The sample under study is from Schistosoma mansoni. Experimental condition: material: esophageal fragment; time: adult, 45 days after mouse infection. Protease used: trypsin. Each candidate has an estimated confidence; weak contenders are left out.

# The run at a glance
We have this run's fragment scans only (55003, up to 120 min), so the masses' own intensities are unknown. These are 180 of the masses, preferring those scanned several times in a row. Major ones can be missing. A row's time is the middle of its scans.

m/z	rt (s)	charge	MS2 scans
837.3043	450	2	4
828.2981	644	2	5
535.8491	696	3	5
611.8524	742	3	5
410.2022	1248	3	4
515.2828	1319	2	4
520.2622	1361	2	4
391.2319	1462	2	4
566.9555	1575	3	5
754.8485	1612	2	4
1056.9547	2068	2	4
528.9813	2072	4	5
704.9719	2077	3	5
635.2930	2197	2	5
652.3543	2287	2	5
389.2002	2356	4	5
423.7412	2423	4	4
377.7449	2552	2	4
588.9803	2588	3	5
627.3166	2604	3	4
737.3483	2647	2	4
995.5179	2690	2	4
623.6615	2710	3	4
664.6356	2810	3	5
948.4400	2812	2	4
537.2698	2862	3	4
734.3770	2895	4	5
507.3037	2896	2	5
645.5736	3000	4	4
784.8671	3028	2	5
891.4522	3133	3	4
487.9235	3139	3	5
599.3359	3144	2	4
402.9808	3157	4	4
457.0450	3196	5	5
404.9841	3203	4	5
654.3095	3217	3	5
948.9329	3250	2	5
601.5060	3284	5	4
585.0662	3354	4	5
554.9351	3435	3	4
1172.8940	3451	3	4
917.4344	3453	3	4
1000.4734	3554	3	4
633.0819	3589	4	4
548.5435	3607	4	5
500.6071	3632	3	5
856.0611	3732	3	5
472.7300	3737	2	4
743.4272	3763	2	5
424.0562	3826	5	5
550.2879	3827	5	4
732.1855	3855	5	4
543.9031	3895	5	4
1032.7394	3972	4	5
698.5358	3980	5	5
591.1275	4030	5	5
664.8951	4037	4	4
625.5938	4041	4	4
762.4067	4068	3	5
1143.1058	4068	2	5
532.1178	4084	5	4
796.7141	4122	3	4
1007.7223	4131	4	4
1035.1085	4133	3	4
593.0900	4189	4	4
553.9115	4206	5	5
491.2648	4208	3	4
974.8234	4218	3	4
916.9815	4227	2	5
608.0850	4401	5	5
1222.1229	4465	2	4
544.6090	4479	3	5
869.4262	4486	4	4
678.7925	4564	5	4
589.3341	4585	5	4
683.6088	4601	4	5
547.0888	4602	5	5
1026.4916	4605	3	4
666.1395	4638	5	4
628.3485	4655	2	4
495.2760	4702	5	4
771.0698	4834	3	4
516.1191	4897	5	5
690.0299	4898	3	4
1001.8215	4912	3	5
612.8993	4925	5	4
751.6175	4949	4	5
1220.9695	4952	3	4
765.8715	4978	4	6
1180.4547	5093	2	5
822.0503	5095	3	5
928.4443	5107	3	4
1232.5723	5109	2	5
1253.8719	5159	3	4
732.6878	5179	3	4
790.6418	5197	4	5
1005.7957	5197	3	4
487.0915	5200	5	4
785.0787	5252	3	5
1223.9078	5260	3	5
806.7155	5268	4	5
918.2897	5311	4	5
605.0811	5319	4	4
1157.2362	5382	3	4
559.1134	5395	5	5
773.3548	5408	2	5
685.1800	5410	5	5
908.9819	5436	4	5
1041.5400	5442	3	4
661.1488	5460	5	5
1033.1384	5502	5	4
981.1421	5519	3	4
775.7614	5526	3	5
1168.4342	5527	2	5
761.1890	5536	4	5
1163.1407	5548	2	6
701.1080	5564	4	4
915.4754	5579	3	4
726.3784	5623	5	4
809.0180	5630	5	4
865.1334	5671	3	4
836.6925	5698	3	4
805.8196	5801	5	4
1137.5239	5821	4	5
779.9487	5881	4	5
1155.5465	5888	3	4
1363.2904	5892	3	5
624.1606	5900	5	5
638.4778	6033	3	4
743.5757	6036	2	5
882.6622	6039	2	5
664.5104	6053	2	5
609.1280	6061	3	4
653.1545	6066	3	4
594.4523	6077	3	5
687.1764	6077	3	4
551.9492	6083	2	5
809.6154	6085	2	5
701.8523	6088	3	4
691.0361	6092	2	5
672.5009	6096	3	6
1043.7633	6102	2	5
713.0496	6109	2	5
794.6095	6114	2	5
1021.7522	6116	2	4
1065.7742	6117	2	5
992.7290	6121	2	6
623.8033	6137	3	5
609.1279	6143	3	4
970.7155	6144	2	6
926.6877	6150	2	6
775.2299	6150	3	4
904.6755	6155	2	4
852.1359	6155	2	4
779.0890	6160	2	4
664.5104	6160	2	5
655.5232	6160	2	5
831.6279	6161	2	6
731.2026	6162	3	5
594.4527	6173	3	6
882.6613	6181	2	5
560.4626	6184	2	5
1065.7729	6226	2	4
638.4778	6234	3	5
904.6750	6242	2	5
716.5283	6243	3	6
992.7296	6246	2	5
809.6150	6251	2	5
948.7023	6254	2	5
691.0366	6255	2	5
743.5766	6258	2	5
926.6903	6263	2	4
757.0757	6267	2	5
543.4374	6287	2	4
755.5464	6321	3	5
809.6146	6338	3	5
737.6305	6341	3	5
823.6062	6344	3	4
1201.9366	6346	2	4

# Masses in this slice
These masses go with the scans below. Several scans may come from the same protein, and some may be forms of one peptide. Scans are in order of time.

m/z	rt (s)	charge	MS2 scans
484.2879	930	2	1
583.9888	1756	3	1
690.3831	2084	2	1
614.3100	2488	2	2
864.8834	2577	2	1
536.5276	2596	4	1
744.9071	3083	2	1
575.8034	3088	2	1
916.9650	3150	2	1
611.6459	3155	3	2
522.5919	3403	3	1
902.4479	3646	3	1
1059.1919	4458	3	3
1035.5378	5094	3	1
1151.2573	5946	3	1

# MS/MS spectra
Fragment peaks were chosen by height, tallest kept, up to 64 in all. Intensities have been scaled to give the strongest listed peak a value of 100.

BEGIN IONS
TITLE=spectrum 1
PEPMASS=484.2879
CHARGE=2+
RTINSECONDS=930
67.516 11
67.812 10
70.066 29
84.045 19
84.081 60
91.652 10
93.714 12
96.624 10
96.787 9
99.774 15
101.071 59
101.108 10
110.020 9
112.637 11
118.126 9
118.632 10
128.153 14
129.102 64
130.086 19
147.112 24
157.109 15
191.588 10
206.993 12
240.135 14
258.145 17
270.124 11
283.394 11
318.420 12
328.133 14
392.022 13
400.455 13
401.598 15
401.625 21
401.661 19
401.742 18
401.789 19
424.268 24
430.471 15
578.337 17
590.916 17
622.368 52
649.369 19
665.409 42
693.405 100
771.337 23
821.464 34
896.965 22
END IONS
Proposed sequence: RPVAPTAQK (confidence 0.98)
Source protein: Protein transport protein Sec61 subunit beta (G4VG47)
Assigned peaks:
70.066 → P immonium
84.045 → Q-NH3 immonium
84.081 → K-NH3 immonium
101.071 → Q immonium
101.108 → K immonium
129.102 → y1-H2O
130.086 → y1-NH3
147.112 → y1
258.145 → y2-NH3
424.268 → b4
622.368 → b6
665.409 → a7
693.405 → b7
821.464 → b8

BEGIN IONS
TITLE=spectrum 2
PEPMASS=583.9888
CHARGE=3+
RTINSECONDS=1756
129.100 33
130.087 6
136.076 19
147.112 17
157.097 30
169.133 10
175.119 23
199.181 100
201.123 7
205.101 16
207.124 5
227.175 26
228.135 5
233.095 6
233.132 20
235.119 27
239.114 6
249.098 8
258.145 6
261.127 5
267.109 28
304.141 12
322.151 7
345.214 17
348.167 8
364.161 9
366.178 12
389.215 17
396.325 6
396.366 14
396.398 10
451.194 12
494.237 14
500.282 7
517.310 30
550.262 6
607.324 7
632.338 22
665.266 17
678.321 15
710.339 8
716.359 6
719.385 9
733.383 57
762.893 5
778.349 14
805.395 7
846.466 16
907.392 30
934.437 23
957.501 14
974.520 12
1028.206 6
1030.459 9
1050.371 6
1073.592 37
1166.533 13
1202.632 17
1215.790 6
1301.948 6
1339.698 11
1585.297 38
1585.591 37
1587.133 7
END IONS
Proposed sequence: LISPHEVQITDKNQK (confidence 0.99)
Source protein: thioredoxin-disulfide reductase (NADPH) (A0A3Q0KFL1)
Assigned peaks:
129.100 → y1-H2O
130.087 → y1-NH3
147.112 → y1
199.181 → a2
227.175 → b2
258.145 → y2-NH3
304.141 → internal-SPH-H2O
322.151 → internal-SPH
348.167 → internal-HEV-H2O
364.161 → internal-PHE
366.178 → internal-HEV
389.215 → y3
451.194 → internal-SPHE
494.237 → internal-HEVQ
500.282 → y4-NH3
517.310 → y4
632.338 → y5
716.359 → y6-NH3
733.383 → y6
846.466 → y7
957.501 → y8-NH3
974.520 → y8
1073.592 → y9
1202.632 → y10
1339.698 → y11

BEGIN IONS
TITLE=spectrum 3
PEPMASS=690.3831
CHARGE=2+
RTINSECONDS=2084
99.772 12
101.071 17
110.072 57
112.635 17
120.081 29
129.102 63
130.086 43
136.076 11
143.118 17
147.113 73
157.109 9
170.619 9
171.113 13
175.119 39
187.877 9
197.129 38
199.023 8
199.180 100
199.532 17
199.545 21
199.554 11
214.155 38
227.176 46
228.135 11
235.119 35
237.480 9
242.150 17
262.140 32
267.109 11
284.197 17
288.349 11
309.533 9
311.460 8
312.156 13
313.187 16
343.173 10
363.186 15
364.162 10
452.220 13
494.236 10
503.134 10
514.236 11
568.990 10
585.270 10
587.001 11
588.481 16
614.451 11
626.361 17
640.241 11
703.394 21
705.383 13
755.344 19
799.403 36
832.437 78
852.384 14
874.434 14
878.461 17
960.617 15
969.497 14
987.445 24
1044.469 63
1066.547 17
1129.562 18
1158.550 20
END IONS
Against scan 2, this peptide measures about 370.19 Da lighter. Recurring here: that scan's b2 and y1. Shifted by that mass: scan 2's y5 to 262.140 (y2 here), y6 to 363.186 (y3 here), y9 to 703.394 (y6 here), y10 to 832.437 (y7 here), y11 to 969.497 (y8 here).
Proposed sequence: LISPHEVQITDK (confidence 0.99)
Source protein: thioredoxin-disulfide reductase (NADPH) (A0A3Q0KFL1)
Assigned peaks:
101.071 → Q immonium
110.072 → H immonium
129.102 → y1-H2O
130.086 → y1-NH3
147.113 → y1
199.180 → a2
227.176 → b2
262.140 → y2
363.186 → y3
364.162 → internal-PHE
494.236 → internal-HEVQ
703.394 → y6
832.437 → y7
969.497 → y8
1066.547 → y9

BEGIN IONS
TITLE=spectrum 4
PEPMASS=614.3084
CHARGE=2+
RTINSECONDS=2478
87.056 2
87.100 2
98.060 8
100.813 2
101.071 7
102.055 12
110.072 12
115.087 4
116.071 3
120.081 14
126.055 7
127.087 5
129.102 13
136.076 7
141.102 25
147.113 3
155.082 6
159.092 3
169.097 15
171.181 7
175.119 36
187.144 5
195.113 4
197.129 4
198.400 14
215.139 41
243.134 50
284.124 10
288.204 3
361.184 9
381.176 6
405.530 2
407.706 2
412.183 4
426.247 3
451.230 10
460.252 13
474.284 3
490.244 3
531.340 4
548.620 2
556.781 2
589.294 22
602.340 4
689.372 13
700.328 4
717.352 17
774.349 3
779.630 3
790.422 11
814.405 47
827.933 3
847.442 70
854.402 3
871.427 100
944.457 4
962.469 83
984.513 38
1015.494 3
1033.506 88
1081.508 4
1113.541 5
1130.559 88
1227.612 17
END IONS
Proposed sequence: PPADGTSQWLR (confidence 0.99)
Source protein: thioredoxin-disulfide reductase (NADPH) (A0A3Q0KFL1)
Assigned peaks:
101.071 → Q immonium
141.102 → internal-PA-CO
159.092 → W immonium
169.097 → internal-PA
175.119 → y1
195.113 → b2
284.124 → internal-PAD
288.204 → y2
381.176 → b4
474.284 → y3
556.781 → y10-H2O 2+
602.340 → y4
689.372 → y5
790.422 → y6
847.442 → y7
944.457 → y8-H2O
962.469 → y8
1015.494 → y9-H2O
1033.506 → y9
1113.541 → y10-NH3
1130.559 → y10
1227.612 → prec

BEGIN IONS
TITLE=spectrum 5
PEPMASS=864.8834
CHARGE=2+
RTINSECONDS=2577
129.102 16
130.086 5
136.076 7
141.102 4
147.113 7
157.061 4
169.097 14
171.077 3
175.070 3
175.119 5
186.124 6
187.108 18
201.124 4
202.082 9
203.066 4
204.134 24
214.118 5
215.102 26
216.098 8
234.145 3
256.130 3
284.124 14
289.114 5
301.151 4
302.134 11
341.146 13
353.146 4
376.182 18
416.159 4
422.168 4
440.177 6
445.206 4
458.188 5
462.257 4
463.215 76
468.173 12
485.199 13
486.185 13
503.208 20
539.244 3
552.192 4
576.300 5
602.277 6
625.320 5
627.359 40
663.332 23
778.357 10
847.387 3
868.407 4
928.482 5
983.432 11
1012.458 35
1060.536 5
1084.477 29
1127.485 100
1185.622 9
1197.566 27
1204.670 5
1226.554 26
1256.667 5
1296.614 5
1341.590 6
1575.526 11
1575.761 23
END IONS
Proposed sequence: [Gln->pyro-Glu]-QSSM[Oxidation]VLTDNEYSEVK (confidence 0.90)
Source protein: long-chain-fatty-acid--CoA ligase (A0A3Q0KTA1)
Assigned peaks:
129.102 → y1-H2O
130.086 → y1-NH3
136.076 → Y immonium
147.113 → y1
171.077 → a2
462.257 → y4
625.320 → y5
868.407 → y7
983.432 → y8
1084.477 → y9
1197.566 → y10
Probable second peptide in the scan: SGQSNASGLSVDPLQNR [z=2] - y1 175.119, y5 627.359, y8 928.482, y11 1185.622, y12 1256.667

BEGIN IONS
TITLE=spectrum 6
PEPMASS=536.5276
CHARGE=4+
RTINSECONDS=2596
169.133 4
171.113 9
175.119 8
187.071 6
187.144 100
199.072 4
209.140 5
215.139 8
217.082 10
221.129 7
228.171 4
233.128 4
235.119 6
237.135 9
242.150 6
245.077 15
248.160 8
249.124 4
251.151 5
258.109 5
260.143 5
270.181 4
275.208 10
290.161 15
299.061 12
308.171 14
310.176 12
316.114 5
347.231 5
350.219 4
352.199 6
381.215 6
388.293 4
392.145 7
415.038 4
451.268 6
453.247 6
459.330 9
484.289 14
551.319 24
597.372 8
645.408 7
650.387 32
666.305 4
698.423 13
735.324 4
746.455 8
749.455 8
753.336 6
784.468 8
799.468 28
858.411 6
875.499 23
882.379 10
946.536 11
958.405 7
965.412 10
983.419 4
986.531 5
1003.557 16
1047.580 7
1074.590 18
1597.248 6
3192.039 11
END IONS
Proposed sequence: TIGIHPTC[Carbamidomethyl]SETFTTLHVTK (confidence 0.99)
Source protein: thioredoxin-disulfide reductase (NADPH) (A0A3Q0KFL1)
Assigned peaks:
187.144 → a2
215.139 → b2
248.160 → y2
308.171 → internal-GIH
347.231 → y3
350.219 → internal-LHV
352.199 → internal-TLH
451.268 → internal-TLHV
453.247 → internal-TTLH
484.289 → y4
597.372 → y5
698.423 → y6
799.468 → y7
946.536 → y8
1047.580 → y9

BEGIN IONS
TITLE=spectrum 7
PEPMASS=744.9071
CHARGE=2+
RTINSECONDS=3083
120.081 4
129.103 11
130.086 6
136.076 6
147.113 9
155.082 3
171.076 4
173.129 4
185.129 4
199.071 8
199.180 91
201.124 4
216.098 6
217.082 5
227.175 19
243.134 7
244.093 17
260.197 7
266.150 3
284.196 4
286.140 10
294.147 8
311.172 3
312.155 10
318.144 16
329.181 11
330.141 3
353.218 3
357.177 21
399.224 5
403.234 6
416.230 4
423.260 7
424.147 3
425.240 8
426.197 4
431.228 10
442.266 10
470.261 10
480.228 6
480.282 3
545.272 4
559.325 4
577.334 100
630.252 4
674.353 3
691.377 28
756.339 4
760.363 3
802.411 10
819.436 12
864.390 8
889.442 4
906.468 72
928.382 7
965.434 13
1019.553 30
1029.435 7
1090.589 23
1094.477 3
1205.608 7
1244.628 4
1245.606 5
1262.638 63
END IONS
Proposed sequence: LIGDALSQNPGYLK (confidence 0.99)
Source protein: Prohibitin (G4VS58)
Assigned peaks:
129.103 → y1-H2O
130.086 → y1-NH3
136.076 → Y immonium
147.113 → y1
155.082 → internal-PG
173.129 → internal-LS-CO
185.129 → internal-AL
199.180 → a2
201.124 → internal-LS
216.098 → internal-SQ
227.175 → b2
244.093 → internal-GDA
260.197 → y2
284.196 → b3
286.140 → internal-IGD
311.172 → internal-LSQ-H2O
318.144 → internal-PGY
329.181 → internal-LSQ
330.141 → internal-SQN
357.177 → internal-IGDA
399.224 → b4
423.260 → y3
431.228 → internal-PGYL
442.266 → a5
470.261 → b5
480.282 → y4
577.334 → y5
674.353 → y6-NH3
691.377 → y6
802.411 → y7-NH3
819.436 → y7
889.442 → y8-NH3
906.468 → y8
1019.553 → y9
1090.589 → y10
1205.608 → y11
1244.628 → y12-H2O
1245.606 → y12-NH3
1262.638 → y12
Probable second peptide in the scan: ESLETGDFEWM[Oxidation]K [z=2] - b2 217.082, y2 294.147, y3 480.228, y5 756.339, y7 928.382, y8 1029.435

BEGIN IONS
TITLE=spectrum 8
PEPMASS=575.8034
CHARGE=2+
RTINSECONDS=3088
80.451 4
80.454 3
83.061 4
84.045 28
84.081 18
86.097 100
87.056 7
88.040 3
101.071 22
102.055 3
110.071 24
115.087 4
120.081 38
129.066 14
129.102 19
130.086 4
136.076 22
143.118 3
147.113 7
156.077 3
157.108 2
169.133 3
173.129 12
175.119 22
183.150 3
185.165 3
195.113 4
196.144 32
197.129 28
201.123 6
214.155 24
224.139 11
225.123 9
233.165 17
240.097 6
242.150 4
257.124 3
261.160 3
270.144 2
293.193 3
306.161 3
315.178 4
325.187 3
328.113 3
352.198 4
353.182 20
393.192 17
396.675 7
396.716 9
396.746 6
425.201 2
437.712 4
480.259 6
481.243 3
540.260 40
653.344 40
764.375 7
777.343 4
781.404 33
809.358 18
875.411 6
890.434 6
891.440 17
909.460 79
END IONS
Proposed sequence: QIQQLFSMR (confidence 0.99)
Source protein: Leucine-rich repeat flightless-interacting protein 2 (A0A5K4F4D7)
Assigned peaks:
84.045 → Q-NH3 immonium
86.097 → L/I immonium
101.071 → a1
120.081 → F immonium
157.108 → y1-H2O
175.119 → y1
214.155 → a2
224.139 → b2-H2O
225.123 → b2-NH3
233.165 → internal-LF-CO
242.150 → b2
257.124 → internal-QQ
261.160 → internal-LF
306.161 → y2
352.198 → b3-H2O
353.182 → b3-NH3
393.192 → y3
480.259 → b4-H2O
481.243 → b4-NH3
540.260 → y4
653.344 → y5
764.375 → y6-NH3
781.404 → y6
909.460 → y7

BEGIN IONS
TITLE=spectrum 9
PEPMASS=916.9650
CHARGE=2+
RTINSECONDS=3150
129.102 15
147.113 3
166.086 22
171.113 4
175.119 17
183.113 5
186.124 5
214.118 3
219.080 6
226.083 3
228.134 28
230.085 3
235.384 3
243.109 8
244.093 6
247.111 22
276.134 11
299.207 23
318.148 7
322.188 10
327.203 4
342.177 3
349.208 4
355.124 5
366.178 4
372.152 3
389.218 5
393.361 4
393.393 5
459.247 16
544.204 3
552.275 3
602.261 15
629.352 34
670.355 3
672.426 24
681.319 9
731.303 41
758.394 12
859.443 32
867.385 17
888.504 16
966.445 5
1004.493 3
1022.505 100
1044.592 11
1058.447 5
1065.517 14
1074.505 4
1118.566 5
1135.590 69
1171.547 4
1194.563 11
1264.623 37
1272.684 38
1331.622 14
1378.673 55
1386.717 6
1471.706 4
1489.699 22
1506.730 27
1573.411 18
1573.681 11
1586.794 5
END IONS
Proposed sequence: IGGVQNEIYTEGLHFR (confidence 0.99)
Source protein: Prohibitin (G4VS58)
Assigned peaks:
171.113 → b2
175.119 → y1
214.118 → internal-GGV
226.083 → internal-NE-H2O
228.134 → b3
243.109 → internal-QN
244.093 → internal-NE
299.207 → a4
322.188 → y2
327.203 → b4
342.177 → internal-VQN
372.152 → internal-QNE
459.247 → y3
552.275 → b6-NH3
629.352 → y5
681.319 → b7-NH3
758.394 → y6
859.443 → y7
1004.493 → y8-H2O
1022.505 → y8
1118.566 → y9-NH3
1135.590 → y9
1264.623 → y10
1378.673 → y11
1489.699 → y12-NH3
1506.730 → y12

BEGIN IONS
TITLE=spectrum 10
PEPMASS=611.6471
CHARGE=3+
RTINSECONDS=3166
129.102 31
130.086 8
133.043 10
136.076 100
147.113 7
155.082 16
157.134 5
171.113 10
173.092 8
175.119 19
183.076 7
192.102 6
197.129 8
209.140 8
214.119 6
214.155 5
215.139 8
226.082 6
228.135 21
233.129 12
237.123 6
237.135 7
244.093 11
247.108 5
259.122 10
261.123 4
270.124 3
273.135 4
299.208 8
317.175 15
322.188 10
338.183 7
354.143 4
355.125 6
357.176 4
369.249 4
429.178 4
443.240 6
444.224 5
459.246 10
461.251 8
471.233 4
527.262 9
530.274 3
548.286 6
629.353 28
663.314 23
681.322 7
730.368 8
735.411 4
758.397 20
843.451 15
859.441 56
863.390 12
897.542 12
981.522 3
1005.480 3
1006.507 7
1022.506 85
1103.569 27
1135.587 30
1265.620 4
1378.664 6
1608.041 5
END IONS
The same neutral mass as scan 9, at another charge and at about the same time. The peaks in common include that scan's y2, y3, y5, y6, y7, y8, y9 and y11.
Proposed sequence: IGGVQNEIYTEGLHFR (confidence 0.99)
Source protein: Prohibitin (G4VS58)
Assigned peaks:
136.076 → Y immonium
171.113 → b2
175.119 → y1
214.119 → internal-GGV
226.082 → internal-NE-H2O
228.135 → b3
244.093 → internal-NE
322.188 → y2
357.176 → internal-NEI
459.246 → y3
629.353 → y5
681.322 → b7-NH3
758.397 → y6
859.441 → y7
1005.480 → y8-NH3
1022.506 → y8
1135.587 → y9
1378.664 → y11

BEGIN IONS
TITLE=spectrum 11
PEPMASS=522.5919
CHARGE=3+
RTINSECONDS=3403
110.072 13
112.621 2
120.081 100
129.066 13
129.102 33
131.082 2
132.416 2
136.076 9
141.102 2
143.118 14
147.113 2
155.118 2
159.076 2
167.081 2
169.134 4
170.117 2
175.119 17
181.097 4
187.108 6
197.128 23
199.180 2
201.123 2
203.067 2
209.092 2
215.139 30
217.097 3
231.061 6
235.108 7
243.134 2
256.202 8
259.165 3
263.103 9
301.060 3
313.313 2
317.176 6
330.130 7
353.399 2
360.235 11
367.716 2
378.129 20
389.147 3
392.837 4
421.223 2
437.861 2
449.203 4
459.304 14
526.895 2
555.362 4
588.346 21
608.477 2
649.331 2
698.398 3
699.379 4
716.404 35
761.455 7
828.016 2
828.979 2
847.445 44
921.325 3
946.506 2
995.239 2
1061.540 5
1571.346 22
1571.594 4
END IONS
Proposed sequence: EIFDDVMQEVGKR (confidence 0.99)
Source protein: Huntingtin interacting protein-related (G4VH57)
Assigned peaks:
120.081 → F immonium
175.119 → y1
203.067 → internal-DD-CO
215.139 → a2
231.061 → internal-DD
235.108 → internal-FD-CO
243.134 → b2
263.103 → internal-FD
330.130 → internal-DDV
360.235 → y3
378.129 → internal-FDD
389.147 → internal-MQE
459.304 → y4
588.346 → y5
698.398 → y6-H2O
699.379 → y6-NH3
716.404 → y6
847.445 → y7
946.506 → y8
1061.540 → y9

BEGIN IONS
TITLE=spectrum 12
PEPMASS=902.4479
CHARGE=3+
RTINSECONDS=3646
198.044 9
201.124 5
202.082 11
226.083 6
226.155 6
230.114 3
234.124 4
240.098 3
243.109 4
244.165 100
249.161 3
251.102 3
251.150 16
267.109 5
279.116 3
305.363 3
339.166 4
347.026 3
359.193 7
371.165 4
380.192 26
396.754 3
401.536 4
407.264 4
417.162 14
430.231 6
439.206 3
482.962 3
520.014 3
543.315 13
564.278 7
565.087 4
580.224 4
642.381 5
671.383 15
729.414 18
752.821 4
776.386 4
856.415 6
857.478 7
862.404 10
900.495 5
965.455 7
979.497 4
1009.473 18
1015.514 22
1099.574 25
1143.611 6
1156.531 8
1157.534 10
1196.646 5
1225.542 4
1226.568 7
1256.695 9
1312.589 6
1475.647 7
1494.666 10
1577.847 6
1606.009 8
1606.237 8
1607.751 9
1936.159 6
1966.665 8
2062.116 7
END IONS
Proposed sequence: IHEPSPGGSFFSSYLNQQSVIADPK (confidence 0.99)
Source protein: long-chain-fatty-acid--CoA ligase (A0A3Q0KTA1)
Assigned peaks:
202.082 → internal-GGS
226.155 → y2-H2O
243.109 → internal-NQ
244.165 → y2
251.102 → internal-SY
251.150 → b2
267.109 → internal-HE
339.166 → internal-PSPG
359.193 → y3
371.165 → internal-NQQ
380.192 → b3
430.231 → y4
543.315 → y5
564.278 → b5
642.381 → y6
729.414 → y7
857.478 → y8
862.404 → b9
1009.473 → b10
1099.574 → y10
1156.531 → b11
1157.534 → b11 M+1
1312.589 → b13-H2O
1475.647 → b14-H2O

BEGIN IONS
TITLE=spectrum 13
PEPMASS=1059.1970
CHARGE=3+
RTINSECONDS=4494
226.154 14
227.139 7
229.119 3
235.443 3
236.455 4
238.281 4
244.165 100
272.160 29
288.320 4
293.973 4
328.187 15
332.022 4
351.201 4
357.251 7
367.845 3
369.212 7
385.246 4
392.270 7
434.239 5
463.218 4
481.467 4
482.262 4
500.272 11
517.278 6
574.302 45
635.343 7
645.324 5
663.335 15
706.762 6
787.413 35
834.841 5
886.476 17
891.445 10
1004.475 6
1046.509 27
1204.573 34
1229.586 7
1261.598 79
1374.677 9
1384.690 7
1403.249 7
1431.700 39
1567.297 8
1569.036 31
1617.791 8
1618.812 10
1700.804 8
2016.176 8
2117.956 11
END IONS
Proposed sequence: TAVLDYVEPTPIGTTWGLGGTC[Carbamidomethyl]VNVGC[Carbamidomethyl]IPK (confidence 0.99)
Source protein: thioredoxin-disulfide reductase (NADPH) (A0A3Q0KFL1)
Assigned peaks:
226.154 → y2-H2O
227.139 → y2-NH3
229.119 → internal-LD
244.165 → y2
272.160 → b3
328.187 → internal-VLD
357.251 → y3
369.212 → internal-TPIG
385.246 → b4
482.262 → b5-H2O
500.272 → b5
517.278 → y4
574.302 → y5
635.343 → a6
645.324 → b6-H2O
663.335 → b6
787.413 → y7
886.476 → y8
891.445 → b8
1046.509 → y9
1204.573 → y11
1261.598 → y12
1374.677 → y13
1431.700 → y14
1617.791 → y15
1700.804 → y16-H2O

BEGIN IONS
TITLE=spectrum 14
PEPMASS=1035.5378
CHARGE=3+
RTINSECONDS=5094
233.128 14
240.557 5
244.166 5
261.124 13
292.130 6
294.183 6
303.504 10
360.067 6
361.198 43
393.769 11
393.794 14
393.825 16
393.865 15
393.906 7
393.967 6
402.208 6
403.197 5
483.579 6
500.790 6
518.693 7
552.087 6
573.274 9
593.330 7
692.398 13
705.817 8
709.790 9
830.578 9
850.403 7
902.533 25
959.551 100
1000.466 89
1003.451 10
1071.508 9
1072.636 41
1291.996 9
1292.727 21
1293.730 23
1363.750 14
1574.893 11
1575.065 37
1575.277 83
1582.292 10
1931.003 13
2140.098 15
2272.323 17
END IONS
Proposed sequence: none found

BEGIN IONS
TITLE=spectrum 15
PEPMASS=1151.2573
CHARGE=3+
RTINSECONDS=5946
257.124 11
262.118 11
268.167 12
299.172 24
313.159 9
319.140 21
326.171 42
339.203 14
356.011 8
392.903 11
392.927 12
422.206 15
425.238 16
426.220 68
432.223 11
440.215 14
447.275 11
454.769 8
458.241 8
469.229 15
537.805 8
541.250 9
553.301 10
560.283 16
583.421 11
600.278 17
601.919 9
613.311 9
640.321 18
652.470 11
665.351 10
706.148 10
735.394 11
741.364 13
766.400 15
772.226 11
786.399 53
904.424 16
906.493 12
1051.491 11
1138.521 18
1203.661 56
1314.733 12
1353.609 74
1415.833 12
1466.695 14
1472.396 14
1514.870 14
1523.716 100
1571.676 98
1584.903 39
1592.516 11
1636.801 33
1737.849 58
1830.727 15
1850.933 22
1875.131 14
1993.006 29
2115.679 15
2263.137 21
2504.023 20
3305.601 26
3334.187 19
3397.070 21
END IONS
Proposed sequence: NIANFGVIGGGFIGAAAALTLGLSQSFYTVDGGHR (confidence 0.90)
Source protein: Prohibitin (G4VS58)
Assigned peaks:
262.118 → y5-H2O 2+
299.172 → b3
319.140 → internal-NFG
426.220 → y4
541.250 → y5
560.283 → b5
600.278 → b6-NH3
741.364 → y7
904.424 → y8
1051.491 → y9
1138.521 → y10
1353.609 → y12
1466.695 → y13
1523.716 → y14
1636.801 → y15
1737.849 → y16
1850.933 → y17
1993.006 → y19

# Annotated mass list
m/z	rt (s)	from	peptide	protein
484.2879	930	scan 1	RPVAPTAQK	Protein transport protein Sec61 subunit beta (G4VG47)
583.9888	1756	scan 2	LISPHEVQITDKNQK	thioredoxin-disulfide reductase (NADPH) (A0A3Q0KFL1)
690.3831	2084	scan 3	LISPHEVQITDK	thioredoxin-disulfide reductase (NADPH) (A0A3Q0KFL1)
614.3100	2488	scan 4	PPADGTSQWLR	thioredoxin-disulfide reductase (NADPH) (A0A3Q0KFL1)
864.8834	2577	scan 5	[Gln->pyro-Glu]-QSSM[Oxidation]VLTDNEYSEVK	long-chain-fatty-acid--CoA ligase (A0A3Q0KTA1)
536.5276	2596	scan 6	TIGIHPTC[Carbamidomethyl]SETFTTLHVTK	thioredoxin-disulfide reductase (NADPH) (A0A3Q0KFL1)
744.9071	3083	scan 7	LIGDALSQNPGYLK	Prohibitin (G4VS58)
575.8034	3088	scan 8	QIQQLFSMR	Leucine-rich repeat flightless-interacting protein 2 (A0A5K4F4D7)
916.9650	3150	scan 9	IGGVQNEIYTEGLHFR	Prohibitin (G4VS58)
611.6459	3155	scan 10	IGGVQNEIYTEGLHFR	Prohibitin (G4VS58)
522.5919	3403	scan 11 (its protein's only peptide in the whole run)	EIFDDVMQEVGKR	Huntingtin interacting protein-related (G4VH57) (rests on one peptide)
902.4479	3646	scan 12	IHEPSPGGSFFSSYLNQQSVIADPK	long-chain-fatty-acid--CoA ligase (A0A3Q0KTA1)
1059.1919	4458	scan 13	TAVLDYVEPTPIGTTWGLGGTC[Carbamidomethyl]VNVGC[Carbamidomethyl]IPK	thioredoxin-disulfide reductase (NADPH) (A0A3Q0KFL1)
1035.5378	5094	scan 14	unknown	-
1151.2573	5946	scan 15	NIANFGVIGGGFIGAAAALTLGLSQSFYTVDGGHR	Prohibitin (G4VS58)

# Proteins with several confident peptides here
- Scans 2, 3, 4, 6 and 13: 5 peptides of thioredoxin-disulfide reductase (NADPH) (A0A3Q0KFL1). These scans cover residues 36-46, 167-196, 264-278 and 601-619 of its 630 residues.
- Scans 5 and 12: 2 peptides of long-chain-fatty-acid--CoA ligase (A0A3Q0KTA1). These scans cover residues 17-41 and 46-60 of its 697 residues.
- Scans 7, 9, 10 and 15: 3 peptides of Prohibitin (G4VS58). These scans cover residues 6-40, 47-62 and 228-241 of its 288 residues.